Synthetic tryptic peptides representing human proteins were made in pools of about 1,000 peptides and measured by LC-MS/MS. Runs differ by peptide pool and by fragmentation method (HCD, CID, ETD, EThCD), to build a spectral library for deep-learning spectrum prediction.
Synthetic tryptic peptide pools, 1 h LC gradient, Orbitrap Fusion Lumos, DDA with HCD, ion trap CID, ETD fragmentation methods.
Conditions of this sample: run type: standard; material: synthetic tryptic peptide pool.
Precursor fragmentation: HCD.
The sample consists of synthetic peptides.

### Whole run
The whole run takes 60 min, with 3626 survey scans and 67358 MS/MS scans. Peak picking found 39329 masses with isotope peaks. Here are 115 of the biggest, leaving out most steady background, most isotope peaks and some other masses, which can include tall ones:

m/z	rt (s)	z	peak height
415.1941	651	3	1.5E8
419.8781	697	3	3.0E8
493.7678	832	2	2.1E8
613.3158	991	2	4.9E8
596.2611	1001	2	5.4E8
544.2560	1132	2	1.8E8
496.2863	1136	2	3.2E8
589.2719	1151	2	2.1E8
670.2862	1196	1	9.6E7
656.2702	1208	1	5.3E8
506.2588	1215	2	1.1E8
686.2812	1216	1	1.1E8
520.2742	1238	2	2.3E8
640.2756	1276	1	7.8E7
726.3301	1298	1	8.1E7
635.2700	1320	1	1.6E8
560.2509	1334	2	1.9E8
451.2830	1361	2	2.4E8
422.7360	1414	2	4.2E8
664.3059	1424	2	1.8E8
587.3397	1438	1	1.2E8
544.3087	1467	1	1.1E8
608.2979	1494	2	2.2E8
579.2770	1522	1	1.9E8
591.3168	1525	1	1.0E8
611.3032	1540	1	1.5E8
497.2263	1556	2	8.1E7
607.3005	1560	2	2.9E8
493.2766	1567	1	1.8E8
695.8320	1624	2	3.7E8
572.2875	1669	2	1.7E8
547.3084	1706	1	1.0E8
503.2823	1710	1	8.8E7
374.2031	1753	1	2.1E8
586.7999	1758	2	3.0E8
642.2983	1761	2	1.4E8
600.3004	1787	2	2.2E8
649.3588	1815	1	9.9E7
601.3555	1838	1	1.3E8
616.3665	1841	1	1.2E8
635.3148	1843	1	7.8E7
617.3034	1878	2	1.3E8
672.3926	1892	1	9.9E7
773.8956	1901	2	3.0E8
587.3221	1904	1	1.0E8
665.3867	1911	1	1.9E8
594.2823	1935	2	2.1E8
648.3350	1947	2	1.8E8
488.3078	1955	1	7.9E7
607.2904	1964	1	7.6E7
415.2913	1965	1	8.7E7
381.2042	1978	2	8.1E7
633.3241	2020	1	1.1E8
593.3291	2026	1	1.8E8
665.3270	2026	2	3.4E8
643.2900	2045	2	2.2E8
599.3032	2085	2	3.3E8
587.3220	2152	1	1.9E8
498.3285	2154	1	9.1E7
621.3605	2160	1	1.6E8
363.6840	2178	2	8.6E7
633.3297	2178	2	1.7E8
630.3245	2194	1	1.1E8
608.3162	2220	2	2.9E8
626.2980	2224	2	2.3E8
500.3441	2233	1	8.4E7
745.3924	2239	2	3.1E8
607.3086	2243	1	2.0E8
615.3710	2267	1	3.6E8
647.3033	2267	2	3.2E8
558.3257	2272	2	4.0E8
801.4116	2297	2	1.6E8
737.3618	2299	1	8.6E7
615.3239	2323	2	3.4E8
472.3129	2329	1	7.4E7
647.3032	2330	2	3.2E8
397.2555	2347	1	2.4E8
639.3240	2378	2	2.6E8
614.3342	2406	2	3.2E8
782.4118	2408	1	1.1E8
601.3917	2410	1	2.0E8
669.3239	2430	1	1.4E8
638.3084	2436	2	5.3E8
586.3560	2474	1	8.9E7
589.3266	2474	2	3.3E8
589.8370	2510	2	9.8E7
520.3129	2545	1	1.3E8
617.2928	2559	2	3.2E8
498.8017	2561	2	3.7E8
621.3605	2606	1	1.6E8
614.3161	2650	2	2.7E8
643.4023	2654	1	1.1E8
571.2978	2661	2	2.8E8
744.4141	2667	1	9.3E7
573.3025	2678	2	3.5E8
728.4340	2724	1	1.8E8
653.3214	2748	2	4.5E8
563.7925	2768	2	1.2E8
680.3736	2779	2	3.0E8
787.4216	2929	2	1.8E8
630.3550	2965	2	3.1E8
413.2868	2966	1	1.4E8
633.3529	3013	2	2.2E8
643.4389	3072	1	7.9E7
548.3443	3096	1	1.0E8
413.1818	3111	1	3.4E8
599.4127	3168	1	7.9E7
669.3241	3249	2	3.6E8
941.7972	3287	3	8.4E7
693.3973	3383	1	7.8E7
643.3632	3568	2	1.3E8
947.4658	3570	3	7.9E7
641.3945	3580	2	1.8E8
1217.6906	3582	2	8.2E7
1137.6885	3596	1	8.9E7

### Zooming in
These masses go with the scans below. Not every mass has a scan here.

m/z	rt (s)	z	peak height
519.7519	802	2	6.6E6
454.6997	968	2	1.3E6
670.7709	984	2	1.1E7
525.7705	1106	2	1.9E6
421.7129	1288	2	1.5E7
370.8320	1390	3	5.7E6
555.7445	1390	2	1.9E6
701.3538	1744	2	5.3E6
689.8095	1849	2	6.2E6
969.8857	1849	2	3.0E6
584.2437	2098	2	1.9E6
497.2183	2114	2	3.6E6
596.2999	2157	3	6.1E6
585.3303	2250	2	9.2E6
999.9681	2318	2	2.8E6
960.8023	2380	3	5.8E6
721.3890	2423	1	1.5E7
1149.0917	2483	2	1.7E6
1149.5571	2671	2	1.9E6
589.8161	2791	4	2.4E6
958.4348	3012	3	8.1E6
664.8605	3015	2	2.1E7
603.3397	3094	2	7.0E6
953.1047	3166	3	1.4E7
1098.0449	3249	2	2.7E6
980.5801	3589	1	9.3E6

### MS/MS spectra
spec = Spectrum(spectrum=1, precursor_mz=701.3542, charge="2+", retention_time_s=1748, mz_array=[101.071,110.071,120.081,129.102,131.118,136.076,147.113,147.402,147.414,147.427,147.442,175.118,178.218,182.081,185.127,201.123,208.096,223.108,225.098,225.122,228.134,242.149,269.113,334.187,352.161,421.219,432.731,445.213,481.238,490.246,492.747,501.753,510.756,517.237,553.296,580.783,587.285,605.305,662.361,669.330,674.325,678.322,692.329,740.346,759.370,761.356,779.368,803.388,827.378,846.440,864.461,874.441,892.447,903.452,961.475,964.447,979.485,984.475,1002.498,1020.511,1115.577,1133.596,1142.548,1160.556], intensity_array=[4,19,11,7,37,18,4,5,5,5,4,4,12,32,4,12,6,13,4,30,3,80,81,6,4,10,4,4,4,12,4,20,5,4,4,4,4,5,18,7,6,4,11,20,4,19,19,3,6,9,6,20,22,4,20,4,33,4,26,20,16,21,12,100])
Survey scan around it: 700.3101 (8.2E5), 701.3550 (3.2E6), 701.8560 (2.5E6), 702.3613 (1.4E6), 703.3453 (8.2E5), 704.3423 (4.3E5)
Potential peptides: {"LQPVHSPSSSLSY": 0.99}
Peak annotations:
101.071  Q immonium
110.071  H immonium
136.076  Y immonium
182.081  y1
201.123  SL internal
225.098  HS internal
225.122  b2-NH3
242.149  b2
269.113  y2
334.187  PVH internal
421.219  PVHS internal
501.753  b10-H2O++
510.756  b10++
580.783  y11++
605.305  PVHSPS internal
662.361  b6
740.346  y7
827.378  y8
846.440  b8
1002.498  b10-H2O
1020.511  b10
1115.577  b11-H2O
1133.596  b11
1142.548  y11-H2O
1160.556  y11

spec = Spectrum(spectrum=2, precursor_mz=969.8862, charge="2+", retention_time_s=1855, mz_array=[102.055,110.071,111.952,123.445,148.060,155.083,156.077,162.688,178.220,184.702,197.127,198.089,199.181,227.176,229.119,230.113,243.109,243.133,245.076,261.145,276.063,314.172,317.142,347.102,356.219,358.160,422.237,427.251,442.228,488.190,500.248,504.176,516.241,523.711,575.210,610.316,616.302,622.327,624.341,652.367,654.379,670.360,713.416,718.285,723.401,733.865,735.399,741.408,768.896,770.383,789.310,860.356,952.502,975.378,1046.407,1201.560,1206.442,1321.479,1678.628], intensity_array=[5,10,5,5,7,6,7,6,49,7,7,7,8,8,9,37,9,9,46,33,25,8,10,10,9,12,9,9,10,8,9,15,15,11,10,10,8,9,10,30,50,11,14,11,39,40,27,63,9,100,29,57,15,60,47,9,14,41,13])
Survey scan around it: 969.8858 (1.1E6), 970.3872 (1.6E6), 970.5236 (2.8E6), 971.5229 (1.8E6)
Potential peptides: {"HSYSQDAADAC(+57.02)DIDEIE": 0.99}
Peak annotations:
102.055  E immonium
110.071  H immonium
148.060  y1
243.133  y2-H2O
261.145  y2
347.102  DAC(+57.02) internal
358.160  IDE internal
488.190  b9++
504.176  C(+57.02)DID internal
523.711  b10++
718.285  b6
789.310  b7
860.356  b8
975.378  b9
1046.407  b10
1206.442  b11
1321.479  b12
1678.628  b15

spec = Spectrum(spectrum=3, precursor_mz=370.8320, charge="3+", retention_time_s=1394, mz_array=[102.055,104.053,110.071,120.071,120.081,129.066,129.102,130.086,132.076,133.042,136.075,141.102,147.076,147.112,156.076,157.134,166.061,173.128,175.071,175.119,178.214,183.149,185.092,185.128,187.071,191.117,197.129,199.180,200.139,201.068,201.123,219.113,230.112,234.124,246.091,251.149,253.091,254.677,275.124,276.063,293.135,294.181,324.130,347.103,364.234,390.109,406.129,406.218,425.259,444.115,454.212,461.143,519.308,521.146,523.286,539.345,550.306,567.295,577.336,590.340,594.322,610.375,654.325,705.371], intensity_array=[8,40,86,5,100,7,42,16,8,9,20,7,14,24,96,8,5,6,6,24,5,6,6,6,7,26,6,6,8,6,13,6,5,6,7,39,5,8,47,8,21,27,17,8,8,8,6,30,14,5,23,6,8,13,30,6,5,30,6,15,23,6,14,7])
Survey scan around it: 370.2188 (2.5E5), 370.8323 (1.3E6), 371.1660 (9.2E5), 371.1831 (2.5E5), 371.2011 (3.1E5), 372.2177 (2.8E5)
Potential peptides: {"MNC(+57.02)DALLHH": 0.99}
Peak annotations:
104.053  M immonium
110.071  H immonium
133.042  C(cam) immonium
156.076  y1
246.091  b2
275.124  y2-H2O
293.135  y2
347.103  C(+57.02)DA internal
364.234  LLH internal
390.109  NC(+57.02)D internal
406.129  b3
406.218  y3
461.143  NC(+57.02)DA internal
519.308  y4
521.146  b4
590.340  y5
705.371  y6

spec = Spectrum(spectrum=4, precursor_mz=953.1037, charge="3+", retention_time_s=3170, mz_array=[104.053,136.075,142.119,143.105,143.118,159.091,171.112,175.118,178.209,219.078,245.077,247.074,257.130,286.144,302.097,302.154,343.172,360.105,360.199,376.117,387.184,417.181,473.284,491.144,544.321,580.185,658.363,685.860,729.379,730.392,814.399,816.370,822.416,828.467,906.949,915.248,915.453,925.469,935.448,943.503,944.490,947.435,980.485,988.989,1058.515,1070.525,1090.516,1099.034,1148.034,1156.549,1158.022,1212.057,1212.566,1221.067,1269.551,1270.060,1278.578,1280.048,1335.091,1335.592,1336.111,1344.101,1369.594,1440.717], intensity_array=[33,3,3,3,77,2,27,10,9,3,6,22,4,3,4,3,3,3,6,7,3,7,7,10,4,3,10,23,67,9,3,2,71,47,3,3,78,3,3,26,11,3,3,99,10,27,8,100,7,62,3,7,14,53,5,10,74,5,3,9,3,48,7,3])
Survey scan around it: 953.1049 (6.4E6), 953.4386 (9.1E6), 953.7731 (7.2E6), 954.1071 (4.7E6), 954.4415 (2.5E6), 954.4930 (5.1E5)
Potential peptides: {"GIMDEDGYFWWSGRVDDVANALGQR": 0.99}
Peak annotations:
104.053  M immonium
136.075  Y immonium
143.118  a2
159.091  W immonium
171.112  b2
175.118  y1
219.078  MD-CO internal
245.077  DE internal
247.074  MD internal
286.144  DVA internal
302.097  EDG internal
302.154  b3
343.172  y3-NH3
360.105  DED internal
360.199  y3
376.117  MDE internal
417.181  b4
473.284  y4
491.144  MDED internal
544.321  y5
658.363  y6
685.860  y13++
822.416  y15++
828.467  y8
906.949  y16-NH3++
915.453  y16++
943.503  y9
944.490  y9 isotope
947.435  prec-NH3+++
980.485  y17-NH3++
988.989  y17++
1058.515  y10
1070.525  y18++
1090.516  y19-NH3++
1099.034  y19++
1148.034  y20-NH3++
1156.549  y20++
1212.057  y21-H2O++
1212.566  y21-NH3++
1221.067  y21++
1269.551  b23-NH3++
1270.060  y22-NH3++
1278.578  y22++
1335.091  y23-H2O++
1335.592  y23-NH3++
1336.111  y23-NH3++ isotope
1344.101  y23++
1440.717  y14-NH3

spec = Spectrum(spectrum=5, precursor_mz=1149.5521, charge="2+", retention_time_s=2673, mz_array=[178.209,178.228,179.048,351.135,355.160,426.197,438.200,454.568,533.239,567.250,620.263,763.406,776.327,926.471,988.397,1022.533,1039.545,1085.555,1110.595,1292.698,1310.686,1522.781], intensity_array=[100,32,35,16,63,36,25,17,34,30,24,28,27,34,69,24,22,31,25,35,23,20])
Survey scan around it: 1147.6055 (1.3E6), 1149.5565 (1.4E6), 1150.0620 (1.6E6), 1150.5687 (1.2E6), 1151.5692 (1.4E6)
Potential peptides: {"QAEIAHLYIASLPDPQEATAC(+57.02)": 0.90}
Peak annotations:
179.048  y1
351.135  y3
355.160  PQE internal
426.197  PQEA internal
438.200  PDPQ internal
763.406  b7
776.327  y7
926.471  b8
988.397  y9
1022.533  b9-NH3
1039.545  b9
1085.555  y20++
1110.595  b10
1292.698  b12-H2O
1310.686  b12
1522.781  b14

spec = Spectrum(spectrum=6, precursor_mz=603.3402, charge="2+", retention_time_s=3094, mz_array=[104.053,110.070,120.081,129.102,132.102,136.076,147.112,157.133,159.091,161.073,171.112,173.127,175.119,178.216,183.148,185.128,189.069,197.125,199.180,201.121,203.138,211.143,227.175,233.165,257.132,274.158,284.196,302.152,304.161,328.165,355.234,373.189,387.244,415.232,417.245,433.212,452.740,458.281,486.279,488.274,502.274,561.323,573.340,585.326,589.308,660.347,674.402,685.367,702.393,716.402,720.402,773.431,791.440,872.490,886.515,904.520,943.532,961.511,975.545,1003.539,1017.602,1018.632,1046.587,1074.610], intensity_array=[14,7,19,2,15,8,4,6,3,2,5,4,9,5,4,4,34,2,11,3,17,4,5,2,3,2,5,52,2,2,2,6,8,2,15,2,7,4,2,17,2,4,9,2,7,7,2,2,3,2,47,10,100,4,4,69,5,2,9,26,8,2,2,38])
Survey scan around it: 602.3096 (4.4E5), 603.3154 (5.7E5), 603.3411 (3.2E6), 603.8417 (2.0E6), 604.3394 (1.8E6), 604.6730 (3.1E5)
Potential peptides: {"MGLLAFRDVAL": 0.99}
Peak annotations:
104.053  M immonium
120.081  F immonium
132.102  y1
161.073  a2
171.112  GL internal
185.128  y2-H2O
189.069  b2
199.180  LL-CO internal
203.138  y2
227.175  LL internal
274.158  a3
284.196  y3-H2O
302.152  b3
355.234  GLLA internal
387.244  a4
415.232  b4
452.740  b8++
458.281  a5
486.279  b5
502.274  b9++
573.340  y5
702.393  y6-H2O
720.402  y6
773.431  y7-H2O
791.440  y7
886.515  y8-H2O
904.520  y8
975.545  a9
1003.539  b9
1017.602  y9

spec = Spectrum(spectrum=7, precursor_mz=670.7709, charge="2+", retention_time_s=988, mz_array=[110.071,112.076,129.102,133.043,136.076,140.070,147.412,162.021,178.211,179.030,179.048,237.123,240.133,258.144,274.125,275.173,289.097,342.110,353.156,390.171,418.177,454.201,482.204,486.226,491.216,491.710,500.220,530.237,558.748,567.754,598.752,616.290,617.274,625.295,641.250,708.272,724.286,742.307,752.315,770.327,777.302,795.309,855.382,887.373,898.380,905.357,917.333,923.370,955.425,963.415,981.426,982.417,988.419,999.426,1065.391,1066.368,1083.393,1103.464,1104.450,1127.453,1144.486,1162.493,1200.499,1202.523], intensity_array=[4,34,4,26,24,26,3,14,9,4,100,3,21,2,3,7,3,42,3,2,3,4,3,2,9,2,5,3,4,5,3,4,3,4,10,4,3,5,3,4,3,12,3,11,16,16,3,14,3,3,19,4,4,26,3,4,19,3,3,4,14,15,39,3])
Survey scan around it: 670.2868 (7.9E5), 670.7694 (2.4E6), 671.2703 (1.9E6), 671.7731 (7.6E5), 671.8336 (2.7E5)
Potential peptides: {"GSLC(+57.02)QSHQTYC(+57.02)": 0.99}
Peak annotations:
110.071  H immonium
133.043  C(cam) immonium
136.076  Y immonium
179.048  y1
240.133  b3-H2O
258.144  b3
274.125  LC(+57.02) internal
289.097  C(+57.02)Q internal
342.110  y2
353.156  QSH internal
418.177  b4
454.201  SHQT internal
491.216  b9-H2O++
491.710  b9-NH3++
500.220  b9++
530.237  HQTY internal
598.752  y9++
708.272  y5
752.315  b7-H2O
770.327  b7
777.302  y6-H2O
795.309  y6
898.380  b8
905.357  y7-H2O
923.370  y7
981.426  b9-H2O
982.417  b9-NH3
999.426  b9
1065.391  y8-H2O
1066.368  y8-NH3
1083.393  y8
1144.486  b10-H2O
1162.493  b10

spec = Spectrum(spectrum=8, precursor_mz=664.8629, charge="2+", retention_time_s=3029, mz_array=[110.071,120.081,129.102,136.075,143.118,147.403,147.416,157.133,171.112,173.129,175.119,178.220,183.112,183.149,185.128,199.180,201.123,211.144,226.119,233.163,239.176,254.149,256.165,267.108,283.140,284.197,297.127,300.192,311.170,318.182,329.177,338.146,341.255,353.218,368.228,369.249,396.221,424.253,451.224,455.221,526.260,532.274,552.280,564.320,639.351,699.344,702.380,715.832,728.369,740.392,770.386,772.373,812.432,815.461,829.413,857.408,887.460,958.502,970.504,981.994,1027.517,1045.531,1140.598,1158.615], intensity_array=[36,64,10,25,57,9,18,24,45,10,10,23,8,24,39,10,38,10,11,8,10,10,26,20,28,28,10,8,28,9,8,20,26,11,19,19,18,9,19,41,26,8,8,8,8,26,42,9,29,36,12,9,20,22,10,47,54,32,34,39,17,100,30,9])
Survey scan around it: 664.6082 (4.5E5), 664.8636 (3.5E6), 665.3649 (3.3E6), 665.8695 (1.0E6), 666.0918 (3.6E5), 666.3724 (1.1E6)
Potential peptides: {"GLISAFTIAHELG": 0.99}
Peak annotations:
110.071  H immonium
120.081  F immonium
143.118  a2
157.133  IA-CO internal
171.112  b2
173.129  IS-CO internal
183.112  IS-H2O internal
185.128  IA internal
201.123  IS internal
267.108  HE internal
284.197  b3
311.170  y6-H2O++
338.146  AHE internal
353.218  b4-H2O
424.253  b5-H2O
451.224  IAHE internal
455.221  y4
526.260  y5
639.351  y6
740.392  y7
887.460  y8
958.502  y9
1027.517  y10-H2O
1045.531  y10
1140.598  b11
1158.615  y11

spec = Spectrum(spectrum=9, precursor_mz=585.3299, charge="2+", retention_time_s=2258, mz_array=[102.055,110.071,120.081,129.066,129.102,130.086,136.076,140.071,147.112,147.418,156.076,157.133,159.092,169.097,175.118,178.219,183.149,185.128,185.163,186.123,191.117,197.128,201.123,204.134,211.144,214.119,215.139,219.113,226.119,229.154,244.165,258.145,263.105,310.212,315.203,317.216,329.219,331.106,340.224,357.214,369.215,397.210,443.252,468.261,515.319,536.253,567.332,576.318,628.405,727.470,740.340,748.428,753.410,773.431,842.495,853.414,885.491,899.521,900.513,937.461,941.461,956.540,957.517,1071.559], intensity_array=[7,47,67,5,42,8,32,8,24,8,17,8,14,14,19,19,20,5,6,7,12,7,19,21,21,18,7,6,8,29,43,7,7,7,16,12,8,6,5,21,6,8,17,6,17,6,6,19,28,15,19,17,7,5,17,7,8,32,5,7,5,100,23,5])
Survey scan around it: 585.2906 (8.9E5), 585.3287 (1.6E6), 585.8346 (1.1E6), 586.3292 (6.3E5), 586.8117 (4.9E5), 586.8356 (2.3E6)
Potential peptides: {"GGVGGDVLSLAPK": 0.99}
Peak annotations:
129.102  y1-H2O
130.086  y1-NH3
147.112  y1
186.123  a3
214.119  b3
244.165  y2
315.203  y3
369.215  SLAP internal
515.319  y5
576.318  prec-H2O++
628.405  y6
727.470  y7
842.495  y8
899.521  y9
900.513  y9 isotope
956.540  y10

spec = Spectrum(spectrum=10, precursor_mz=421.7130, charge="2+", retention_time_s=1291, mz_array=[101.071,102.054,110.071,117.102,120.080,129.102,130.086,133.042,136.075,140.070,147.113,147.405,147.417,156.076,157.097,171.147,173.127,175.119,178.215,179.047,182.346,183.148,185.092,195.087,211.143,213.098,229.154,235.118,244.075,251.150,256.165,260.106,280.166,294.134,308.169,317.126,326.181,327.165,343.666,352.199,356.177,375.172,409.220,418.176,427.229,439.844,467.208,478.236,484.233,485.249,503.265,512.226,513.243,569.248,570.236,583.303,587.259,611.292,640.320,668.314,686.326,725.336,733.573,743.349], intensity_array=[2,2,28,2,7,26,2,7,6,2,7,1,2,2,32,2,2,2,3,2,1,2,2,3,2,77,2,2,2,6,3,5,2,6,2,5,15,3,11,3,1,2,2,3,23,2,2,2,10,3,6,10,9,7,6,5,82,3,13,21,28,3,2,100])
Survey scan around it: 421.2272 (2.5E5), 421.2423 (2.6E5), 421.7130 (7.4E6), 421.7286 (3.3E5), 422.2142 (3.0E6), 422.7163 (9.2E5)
Potential peptides: {"VGVC(+57.02)TLHG": 0.99}
Peak annotations:
110.071  H immonium
129.102  a2
133.042  C(cam) immonium
157.097  b2
195.087  y2-H2O
213.098  y2
251.150  LH internal
256.165  b3
260.106  VC(+57.02) internal
294.134  y5++
308.169  y3-H2O
317.126  GVC(+57.02) internal
326.181  y3
343.666  y6++
352.199  TLH internal
375.172  C(+57.02)TL internal
409.220  y4-H2O
418.176  GVC(+57.02)T internal
427.229  y4
512.226  C(+57.02)TLH internal
569.248  y5-H2O
587.259  y5
668.314  y6-H2O
686.326  y6
725.336  y7-H2O
743.349  y7

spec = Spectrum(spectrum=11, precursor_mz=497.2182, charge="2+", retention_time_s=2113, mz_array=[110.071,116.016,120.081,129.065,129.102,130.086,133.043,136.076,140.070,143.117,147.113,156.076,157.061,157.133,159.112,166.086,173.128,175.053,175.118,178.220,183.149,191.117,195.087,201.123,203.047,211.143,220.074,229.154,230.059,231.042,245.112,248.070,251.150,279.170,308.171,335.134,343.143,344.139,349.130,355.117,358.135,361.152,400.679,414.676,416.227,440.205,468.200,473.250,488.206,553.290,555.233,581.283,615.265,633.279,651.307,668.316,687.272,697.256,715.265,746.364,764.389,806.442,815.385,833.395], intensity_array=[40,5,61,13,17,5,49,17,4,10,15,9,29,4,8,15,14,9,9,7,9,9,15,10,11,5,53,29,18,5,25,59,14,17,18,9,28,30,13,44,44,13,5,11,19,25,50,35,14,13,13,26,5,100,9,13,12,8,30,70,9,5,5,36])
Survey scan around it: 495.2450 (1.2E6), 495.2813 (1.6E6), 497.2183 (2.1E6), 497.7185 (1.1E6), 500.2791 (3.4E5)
Potential peptides: {"C(+57.02)SIC(+57.02)GHLF": 0.99}
Peak annotations:
110.071  H immonium
120.081  F immonium
133.043  a1
166.086  y1
173.128  SI-CO internal
195.087  GH internal
201.123  SI internal
220.074  a2
230.059  b2-H2O
248.070  b2
251.150  HL internal
279.170  y2
308.171  GHL internal
343.143  b3-H2O
349.130  b6-H2O++
355.117  C(+57.02)GH internal
358.135  b6++
361.152  b3
414.676  b7++
416.227  y3
468.200  IC(+57.02)GH internal
473.250  y4
488.206  prec-H2O++
633.279  y5
687.272  a6
697.256  b6-H2O
715.265  b6
746.364  y6
815.385  y7-H2O
833.395  y7

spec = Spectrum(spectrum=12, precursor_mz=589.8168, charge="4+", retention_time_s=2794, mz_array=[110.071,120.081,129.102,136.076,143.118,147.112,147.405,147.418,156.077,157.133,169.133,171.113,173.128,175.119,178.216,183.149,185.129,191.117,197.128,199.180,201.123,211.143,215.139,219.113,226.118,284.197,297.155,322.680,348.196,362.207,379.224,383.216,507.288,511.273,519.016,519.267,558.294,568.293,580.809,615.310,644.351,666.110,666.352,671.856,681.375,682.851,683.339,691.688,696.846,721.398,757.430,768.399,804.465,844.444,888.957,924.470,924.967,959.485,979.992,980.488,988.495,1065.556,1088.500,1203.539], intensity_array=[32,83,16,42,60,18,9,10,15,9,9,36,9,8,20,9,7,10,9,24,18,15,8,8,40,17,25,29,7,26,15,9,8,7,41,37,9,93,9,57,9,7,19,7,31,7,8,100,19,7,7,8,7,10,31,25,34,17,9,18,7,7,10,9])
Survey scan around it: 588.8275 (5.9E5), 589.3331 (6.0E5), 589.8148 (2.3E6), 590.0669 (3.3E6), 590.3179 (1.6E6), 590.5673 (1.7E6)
Potential peptides: {"GIIPQAPLHLLDEDYLGQARH": 0.99}
Peak annotations:
110.071  H immonium
136.076  Y immonium
143.118  a2
156.077  y1
171.113  b2
183.149  IP-CO internal
211.143  IP internal
226.118  PQ internal
284.197  b3
297.155  PQA internal
383.216  y3
507.288  PQAPL internal
511.273  y4
519.016  y18++++
519.267  y18++++ isotope
568.293  y5
644.351  PQAPLH internal
681.375  y6
691.688  y18+++
844.444  y7
888.957  y15++
924.470  y16++
924.967  y16++ isotope
979.992  y17-NH3++
980.488  y17-NH3++ isotope
988.495  y17++
1088.500  y9
1203.539  y10

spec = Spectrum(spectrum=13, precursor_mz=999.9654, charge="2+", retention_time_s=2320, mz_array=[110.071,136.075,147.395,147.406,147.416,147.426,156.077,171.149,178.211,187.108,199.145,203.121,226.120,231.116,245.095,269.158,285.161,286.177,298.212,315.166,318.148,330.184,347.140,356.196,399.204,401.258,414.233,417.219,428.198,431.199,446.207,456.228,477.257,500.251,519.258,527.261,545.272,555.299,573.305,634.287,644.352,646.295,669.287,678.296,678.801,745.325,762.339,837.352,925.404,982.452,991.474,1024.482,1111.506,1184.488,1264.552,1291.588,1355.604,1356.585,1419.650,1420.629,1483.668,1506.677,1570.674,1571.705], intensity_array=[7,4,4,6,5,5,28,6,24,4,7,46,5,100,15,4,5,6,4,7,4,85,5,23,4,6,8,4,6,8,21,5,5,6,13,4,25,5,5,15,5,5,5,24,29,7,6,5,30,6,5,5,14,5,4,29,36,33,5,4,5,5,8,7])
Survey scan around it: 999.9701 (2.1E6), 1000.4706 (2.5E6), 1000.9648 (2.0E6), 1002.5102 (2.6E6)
Potential peptides: {"MVVVSGAPM(+15.99)SVYQDYSLH": 0.99}
Peak annotations:
110.071  H immonium
136.075  Y immonium
156.077  y1
171.149  VV-CO internal
187.108  VS internal
199.145  VV internal
203.121  a2
226.120  GAP internal
231.116  b2
245.095  PM(+15.99) internal
269.158  y2
286.177  VVS internal
298.212  VVV internal
315.166  VSGA internal
330.184  b3
356.196  y3
431.199  PM(+15.99)SV internal
519.258  y4
555.299  b6-H2O
573.305  b6
634.287  y5
644.352  b7
646.295  y11-CH4SO++
669.287  y11-H2O++
678.296  y11++
678.801  y11++ isotope
745.325  y6-NH3
762.339  y6
925.404  y7
991.474  prec-NH3++
1024.482  y8
1111.506  y9
1291.588  y11-CH4SO
1355.604  y11
1356.585  y11 isotope
1419.650  y13-CH4SO
1483.668  y13
1506.677  y14-CH4SO
1570.674  y14

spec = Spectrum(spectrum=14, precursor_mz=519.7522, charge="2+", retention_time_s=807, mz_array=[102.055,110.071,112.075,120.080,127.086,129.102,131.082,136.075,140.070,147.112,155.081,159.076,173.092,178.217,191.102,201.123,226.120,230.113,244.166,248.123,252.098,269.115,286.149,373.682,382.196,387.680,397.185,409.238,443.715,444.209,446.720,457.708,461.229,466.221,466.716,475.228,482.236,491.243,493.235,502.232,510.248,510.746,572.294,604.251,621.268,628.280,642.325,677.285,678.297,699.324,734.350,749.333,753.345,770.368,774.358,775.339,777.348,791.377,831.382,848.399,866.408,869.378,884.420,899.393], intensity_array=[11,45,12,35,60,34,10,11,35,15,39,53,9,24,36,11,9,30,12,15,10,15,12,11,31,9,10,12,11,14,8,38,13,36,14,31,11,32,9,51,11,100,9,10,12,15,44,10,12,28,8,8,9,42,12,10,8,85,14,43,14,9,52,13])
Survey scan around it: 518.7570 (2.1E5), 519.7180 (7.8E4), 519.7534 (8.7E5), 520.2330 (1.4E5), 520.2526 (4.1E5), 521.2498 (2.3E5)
Potential peptides: {"GPNQSHGIGTA": 0.99}
Peak annotations:
110.071  H immonium
127.086  a2
131.082  GT-CO internal
155.081  b2
159.076  GT internal
173.092  y2-H2O
191.102  y2
230.113  y3-H2O
248.123  y3
252.098  b3-NH3
387.680  b8-NH3++
397.185  b4
466.716  b10-NH3++
475.228  b10++
482.236  y10-H2O++
491.243  y10++
510.746  prec-H2O++
604.251  b6-NH3
621.268  b6
642.325  y7
678.297  b7
753.345  y8-NH3
770.368  y8
774.358  b8-NH3
791.377  b8
831.382  b9-NH3
848.399  b9
866.408  y9-H2O
884.420  y9

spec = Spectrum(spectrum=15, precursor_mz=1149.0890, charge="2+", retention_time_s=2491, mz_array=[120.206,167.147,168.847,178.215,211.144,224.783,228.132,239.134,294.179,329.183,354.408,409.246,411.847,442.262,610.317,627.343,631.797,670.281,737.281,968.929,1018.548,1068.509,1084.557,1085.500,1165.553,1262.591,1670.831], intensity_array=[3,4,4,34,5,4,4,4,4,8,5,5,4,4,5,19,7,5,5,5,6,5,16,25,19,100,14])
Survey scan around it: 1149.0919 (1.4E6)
Potential peptides: {"TLNLNAPTPIPPPITSHAGQEE": 0.90}
Peak annotations:
211.144  PI internal
228.132  LN internal
329.183  b3
409.246  PTPI internal
442.262  b4
610.317  b6-NH3
627.343  b6
631.797  y12++
670.281  y6
1018.548  b10-NH3
1068.509  y10
1165.553  y11
1262.591  y12
1670.831  y16

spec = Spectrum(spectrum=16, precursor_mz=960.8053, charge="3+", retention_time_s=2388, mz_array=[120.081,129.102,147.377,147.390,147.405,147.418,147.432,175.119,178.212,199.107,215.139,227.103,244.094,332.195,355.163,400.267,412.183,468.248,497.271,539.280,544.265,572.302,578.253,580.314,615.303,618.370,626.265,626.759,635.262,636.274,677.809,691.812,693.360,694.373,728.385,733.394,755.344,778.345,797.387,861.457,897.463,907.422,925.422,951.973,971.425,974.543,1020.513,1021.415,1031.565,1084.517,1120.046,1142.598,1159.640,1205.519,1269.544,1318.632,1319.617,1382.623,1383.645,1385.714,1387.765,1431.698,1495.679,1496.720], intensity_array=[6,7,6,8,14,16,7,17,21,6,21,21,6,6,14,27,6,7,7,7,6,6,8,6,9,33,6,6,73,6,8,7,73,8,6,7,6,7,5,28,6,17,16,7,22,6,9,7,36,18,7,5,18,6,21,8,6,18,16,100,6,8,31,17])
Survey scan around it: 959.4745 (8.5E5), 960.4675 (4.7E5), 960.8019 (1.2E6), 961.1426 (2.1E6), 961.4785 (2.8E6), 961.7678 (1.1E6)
Potential peptides: {"FTAM(+15.99)SSHFTQDLLPEQGIQDAFPKR": 0.99}
Peak annotations:
120.081  F immonium
175.119  y1
199.107  PE-CO internal
227.103  PE internal
244.094  QD internal
355.163  PEQ internal
400.267  y3
412.183  PEQG internal
468.248  LPEQ internal
580.314  y10++
618.370  y5
626.265  b11-H2O++
626.759  b11-NH3++
635.262  b11++
691.812  b12++
693.360  y12++
733.394  y6
861.457  y7
974.543  y8
1031.565  y9
1142.598  y10-NH3
1159.640  y10
1205.519  b11-CH4SO
1269.544  b11
1382.623  b12
1383.645  b12 isotope
1385.714  y12
1431.698  b13-CH4SO
1495.679  b13

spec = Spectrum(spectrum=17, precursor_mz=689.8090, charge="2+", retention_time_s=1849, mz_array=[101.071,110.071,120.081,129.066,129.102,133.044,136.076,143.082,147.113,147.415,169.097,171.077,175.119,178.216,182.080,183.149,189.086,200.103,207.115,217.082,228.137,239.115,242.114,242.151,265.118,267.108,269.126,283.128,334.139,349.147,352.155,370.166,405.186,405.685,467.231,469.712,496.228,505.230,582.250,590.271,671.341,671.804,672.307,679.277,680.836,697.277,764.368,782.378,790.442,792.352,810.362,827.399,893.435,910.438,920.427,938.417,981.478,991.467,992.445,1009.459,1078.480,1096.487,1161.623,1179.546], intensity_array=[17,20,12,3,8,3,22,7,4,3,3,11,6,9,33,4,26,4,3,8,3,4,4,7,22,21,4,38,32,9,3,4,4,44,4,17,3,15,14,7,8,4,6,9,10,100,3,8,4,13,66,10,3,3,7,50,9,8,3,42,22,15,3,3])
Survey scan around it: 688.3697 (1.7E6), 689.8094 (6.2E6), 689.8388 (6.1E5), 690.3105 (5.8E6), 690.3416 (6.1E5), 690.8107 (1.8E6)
Potential peptides: {"HESLDDLQASTY": 0.99}
Peak annotations:
101.071  Q immonium
110.071  H immonium
136.076  Y immonium
171.077  ST-H2O internal
182.080  y1
189.086  ST internal
200.103  QA internal
217.082  ES internal
239.115  a2
242.151  LQ internal
265.118  y2-H2O
267.108  b2
283.128  y2
349.147  b6++
352.155  y3-H2O
370.166  y3
405.685  b7++
467.231  b4
469.712  b8++
496.228  b9-H2O++
505.230  b9++
582.250  b5
590.271  b11-H2O++
697.277  b6
782.378  a7
792.352  b7-H2O
810.362  b7
910.438  a8
938.417  b8
1009.459  b9
1078.480  b10-H2O
1096.487  b10

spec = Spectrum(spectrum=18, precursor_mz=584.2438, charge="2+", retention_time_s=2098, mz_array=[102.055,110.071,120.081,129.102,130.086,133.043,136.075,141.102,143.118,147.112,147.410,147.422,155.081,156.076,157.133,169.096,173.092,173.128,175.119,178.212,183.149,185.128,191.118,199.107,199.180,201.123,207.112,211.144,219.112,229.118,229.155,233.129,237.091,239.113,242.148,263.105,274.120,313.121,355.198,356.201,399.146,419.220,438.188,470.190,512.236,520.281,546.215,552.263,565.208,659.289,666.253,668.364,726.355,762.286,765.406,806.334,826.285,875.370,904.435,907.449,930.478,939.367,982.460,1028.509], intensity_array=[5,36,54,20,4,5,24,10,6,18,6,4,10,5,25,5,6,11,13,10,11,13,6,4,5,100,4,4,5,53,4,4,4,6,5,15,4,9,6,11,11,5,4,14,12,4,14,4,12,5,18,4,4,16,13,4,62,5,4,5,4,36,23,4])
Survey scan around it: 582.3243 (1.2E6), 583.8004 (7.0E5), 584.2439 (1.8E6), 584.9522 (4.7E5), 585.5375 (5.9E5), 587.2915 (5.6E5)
Potential peptides: {"DLIC(+57.02)THFM(+15.99)D": 0.99}
Peak annotations:
110.071  H immonium
120.081  F immonium
133.043  C(cam) immonium
201.123  a2
229.118  b2
239.113  TH internal
274.120  IC(+57.02) internal
399.146  C(+57.02)TH internal
438.188  y7-CH4SO++
470.190  y7++
546.215  C(+57.02)THF internal
565.208  y4
666.253  y5
762.286  y6-CH4SO
826.285  y6
875.370  y7-CH4SO
939.367  y7

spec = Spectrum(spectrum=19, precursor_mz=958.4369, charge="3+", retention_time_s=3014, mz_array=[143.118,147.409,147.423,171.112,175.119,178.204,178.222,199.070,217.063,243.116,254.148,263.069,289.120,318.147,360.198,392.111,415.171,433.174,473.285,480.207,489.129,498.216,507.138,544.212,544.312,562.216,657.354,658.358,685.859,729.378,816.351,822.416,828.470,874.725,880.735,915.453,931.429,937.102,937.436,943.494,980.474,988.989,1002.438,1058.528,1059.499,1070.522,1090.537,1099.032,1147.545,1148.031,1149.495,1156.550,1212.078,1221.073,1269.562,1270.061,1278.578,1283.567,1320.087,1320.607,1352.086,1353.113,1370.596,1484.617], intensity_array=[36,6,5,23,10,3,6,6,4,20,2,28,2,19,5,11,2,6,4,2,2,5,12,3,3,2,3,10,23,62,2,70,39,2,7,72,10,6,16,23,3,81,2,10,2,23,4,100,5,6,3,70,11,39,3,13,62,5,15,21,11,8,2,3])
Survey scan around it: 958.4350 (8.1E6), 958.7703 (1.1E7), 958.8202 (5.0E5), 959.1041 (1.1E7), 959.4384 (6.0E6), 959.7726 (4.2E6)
Against scan 4, the neutral mass is about 16.00 Da heavier. Recurring here: scan 4's y15++, y16++, y17++, y18++, y19++, y20++, y21++ and y22++. Moved by the same mass, divided by the ion's charge: that scan's b3 to 318.147, b4 to 433.174, y23++ to 1352.086.
Potential peptides: {"GIM(+15.99)DEDGYFWWSGRVDDVANALGQR": 0.99}
Peak annotations:
143.118  a2
171.112  b2
175.119  y1
254.148  b3-CH4SO
263.069  M(+15.99)D internal
318.147  b3
360.198  y3
392.111  M(+15.99)DE internal
433.174  b4
473.285  y4
498.216  b5-CH4SO
507.138  M(+15.99)DED internal
544.212  b5-H2O
544.312  y5
562.216  b5
657.354  y12++
658.358  y6
685.859  y13++
822.416  y15++
828.470  y8
915.453  y16++
937.102  prec-CH4SO+++
937.436  prec-CH4SO+++ isotope
943.494  y9
980.474  y17-NH3++
988.989  y17++
1058.528  y10
1070.522  y18++
1099.032  y19++
1147.545  y20-H2O++
1148.031  y20-NH3++
1156.550  y20++
1221.073  y21++
1269.562  y22-H2O++
1270.061  y22-NH3++
1278.578  y22++
1320.087  y23-CH4SO++
1320.607  y23-CH4SO++ isotope
1352.086  y23++

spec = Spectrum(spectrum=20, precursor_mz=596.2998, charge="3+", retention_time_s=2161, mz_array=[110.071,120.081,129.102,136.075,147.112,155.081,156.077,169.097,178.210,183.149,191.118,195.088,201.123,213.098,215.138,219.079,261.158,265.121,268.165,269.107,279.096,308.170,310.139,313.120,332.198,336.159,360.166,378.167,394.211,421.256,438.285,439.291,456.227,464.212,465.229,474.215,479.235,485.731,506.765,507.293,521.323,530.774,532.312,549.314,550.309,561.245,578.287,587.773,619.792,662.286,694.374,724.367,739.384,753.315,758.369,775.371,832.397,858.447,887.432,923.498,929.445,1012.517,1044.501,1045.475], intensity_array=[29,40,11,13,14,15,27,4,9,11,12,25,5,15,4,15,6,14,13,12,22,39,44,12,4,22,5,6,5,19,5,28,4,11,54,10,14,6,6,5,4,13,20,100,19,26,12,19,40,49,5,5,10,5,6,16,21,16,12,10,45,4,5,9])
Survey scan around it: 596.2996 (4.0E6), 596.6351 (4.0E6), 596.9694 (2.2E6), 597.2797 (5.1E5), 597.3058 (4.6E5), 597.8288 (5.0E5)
Potential peptides: {"GHLLQPPDPGLTSNFGH": 0.99}
Peak annotations:
110.071  H immonium
120.081  F immonium
155.081  PG internal
156.077  y1
195.088  b2
213.098  y2
215.138  LT internal
268.165  PGL internal
308.170  b3
310.139  PPD internal
360.166  y3
421.256  b4
456.227  y9-H2O++
464.212  PPDPG internal
465.229  y9++
474.215  y4
506.765  b10++
521.323  a5
549.314  b5
550.309  b5 isotope
561.245  y5
619.792  y12++
662.286  y6
775.371  y7
832.397  y8
858.447  b8
929.445  y9
1012.517  b10

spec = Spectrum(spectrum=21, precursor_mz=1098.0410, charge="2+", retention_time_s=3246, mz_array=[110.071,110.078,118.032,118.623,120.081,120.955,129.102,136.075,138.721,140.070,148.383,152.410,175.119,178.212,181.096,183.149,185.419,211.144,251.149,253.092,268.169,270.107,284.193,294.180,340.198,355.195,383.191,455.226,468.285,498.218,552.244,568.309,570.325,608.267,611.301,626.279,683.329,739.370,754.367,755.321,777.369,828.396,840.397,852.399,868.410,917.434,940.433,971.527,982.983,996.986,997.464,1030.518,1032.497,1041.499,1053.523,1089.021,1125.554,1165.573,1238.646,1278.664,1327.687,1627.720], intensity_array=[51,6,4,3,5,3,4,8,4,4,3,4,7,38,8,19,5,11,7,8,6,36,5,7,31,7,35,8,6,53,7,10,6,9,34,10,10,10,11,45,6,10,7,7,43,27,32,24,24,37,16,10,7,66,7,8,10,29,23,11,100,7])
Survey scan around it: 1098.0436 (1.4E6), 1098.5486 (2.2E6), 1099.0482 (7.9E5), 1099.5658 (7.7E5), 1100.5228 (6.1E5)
Potential peptides: {"IPGDLDQEPSLLYADLDHLA": 0.90}
Peak annotations:
110.071  H immonium
136.075  Y immonium
183.149  a2
211.144  b2
251.149  HL internal
253.092  DH internal
268.169  b3
270.107  PGD internal
340.198  y3
355.195  a4
383.191  b4
455.226  y4
498.218  PGDLD internal
568.309  y5
611.301  b6
626.279  PGDLDQ internal
683.329  y6
739.370  b7
754.367  y7
840.397  a8
868.410  b8
917.434  y8
996.986  b18++
1030.518  y9
1032.497  y19-H2O++
1041.499  y19++
1053.523  b19++
1089.021  prec-H2O++
1165.573  b11
1278.664  b12
1327.687  y12

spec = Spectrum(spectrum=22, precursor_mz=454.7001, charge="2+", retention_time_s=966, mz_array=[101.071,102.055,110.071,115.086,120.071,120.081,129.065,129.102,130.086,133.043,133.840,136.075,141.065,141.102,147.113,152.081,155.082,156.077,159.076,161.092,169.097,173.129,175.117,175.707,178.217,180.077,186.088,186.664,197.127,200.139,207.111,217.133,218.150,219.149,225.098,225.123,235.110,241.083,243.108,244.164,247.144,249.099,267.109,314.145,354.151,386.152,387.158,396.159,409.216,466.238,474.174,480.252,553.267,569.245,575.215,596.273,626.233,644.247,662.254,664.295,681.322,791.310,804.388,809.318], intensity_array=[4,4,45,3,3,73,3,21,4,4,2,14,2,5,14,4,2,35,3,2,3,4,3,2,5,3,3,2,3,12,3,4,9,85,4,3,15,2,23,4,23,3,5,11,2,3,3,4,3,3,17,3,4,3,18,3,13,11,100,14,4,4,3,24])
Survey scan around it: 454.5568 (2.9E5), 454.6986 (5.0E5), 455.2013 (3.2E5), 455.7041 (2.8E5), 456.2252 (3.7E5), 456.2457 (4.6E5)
Potential peptides: {"VFSTC(+57.02)ASH": 0.90}
Peak annotations:
110.071  H immonium
120.081  F immonium
133.043  C(cam) immonium
141.065  AS-H2O internal
156.077  y1
159.076  AS internal
207.111  FS-CO internal
219.149  a2
225.098  y2-H2O
235.110  FS internal
243.108  y2
247.144  b2
314.145  y3
396.159  y7-H2O++
474.174  y4
575.215  y5
644.247  y6-H2O
662.254  y6
791.310  y7-H2O
809.318  y7

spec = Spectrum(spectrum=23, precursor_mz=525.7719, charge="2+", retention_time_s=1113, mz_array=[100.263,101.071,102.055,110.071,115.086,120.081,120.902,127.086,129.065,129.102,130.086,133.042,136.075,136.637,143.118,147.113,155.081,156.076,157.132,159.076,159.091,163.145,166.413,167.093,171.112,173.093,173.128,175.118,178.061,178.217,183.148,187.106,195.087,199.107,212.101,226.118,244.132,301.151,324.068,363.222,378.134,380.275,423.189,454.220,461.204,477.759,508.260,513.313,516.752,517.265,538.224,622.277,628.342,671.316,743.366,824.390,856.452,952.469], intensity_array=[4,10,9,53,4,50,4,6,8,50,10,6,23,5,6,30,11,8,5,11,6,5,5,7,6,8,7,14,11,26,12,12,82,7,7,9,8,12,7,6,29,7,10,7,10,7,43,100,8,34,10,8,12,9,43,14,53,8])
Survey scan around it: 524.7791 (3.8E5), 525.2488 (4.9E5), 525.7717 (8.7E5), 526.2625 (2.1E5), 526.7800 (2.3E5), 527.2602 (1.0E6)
Potential peptides: {"GHLDDPGLAR": 0.99}
Peak annotations:
110.071  H immonium
127.086  PG-CO internal
143.118  GL-CO internal
155.081  PG internal
167.093  a2
171.112  GL internal
175.118  y1
195.087  b2
513.313  y5
538.224  b5
628.342  y6
743.366  y7
856.452  y8

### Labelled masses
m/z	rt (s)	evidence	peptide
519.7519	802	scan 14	GPNQSHGIGTA
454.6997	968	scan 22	VFSTC(+57.02)ASH
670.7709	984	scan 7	GSLC(+57.02)QSHQTYC(+57.02)
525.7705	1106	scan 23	GHLDDPGLAR
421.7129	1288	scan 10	VGVC(+57.02)TLHG
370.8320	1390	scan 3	MNC(+57.02)DALLHH
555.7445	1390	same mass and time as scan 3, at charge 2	MNC(+57.02)DALLHH
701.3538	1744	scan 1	LQPVHSPSSSLSY
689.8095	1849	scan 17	HESLDDLQASTY
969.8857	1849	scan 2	HSYSQDAADAC(+57.02)DIDEIE
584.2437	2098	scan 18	DLIC(+57.02)THFM(+15.99)D
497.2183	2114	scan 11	C(+57.02)SIC(+57.02)GHLF
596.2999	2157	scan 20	GHLLQPPDPGLTSNFGH
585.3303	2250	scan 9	GGVGGDVLSLAPK
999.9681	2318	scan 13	MVVVSGAPM(+15.99)SVYQDYSLH
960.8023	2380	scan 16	FTAM(+15.99)SSHFTQDLLPEQGIQDAFPKR
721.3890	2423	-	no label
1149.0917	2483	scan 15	TLNLNAPTPIPPPITSHAGQEE
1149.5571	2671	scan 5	QAEIAHLYIASLPDPQEATAC(+57.02)
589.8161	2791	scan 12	GIIPQAPLHLLDEDYLGQARH
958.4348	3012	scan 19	GIM(+15.99)DEDGYFWWSGRVDDVANALGQR
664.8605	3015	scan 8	GLISAFTIAHELG
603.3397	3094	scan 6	MGLLAFRDVAL
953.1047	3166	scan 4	GIMDEDGYFWWSGRVDDVANALGQR
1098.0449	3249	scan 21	IPGDLDQEPSLLYADLDHLA
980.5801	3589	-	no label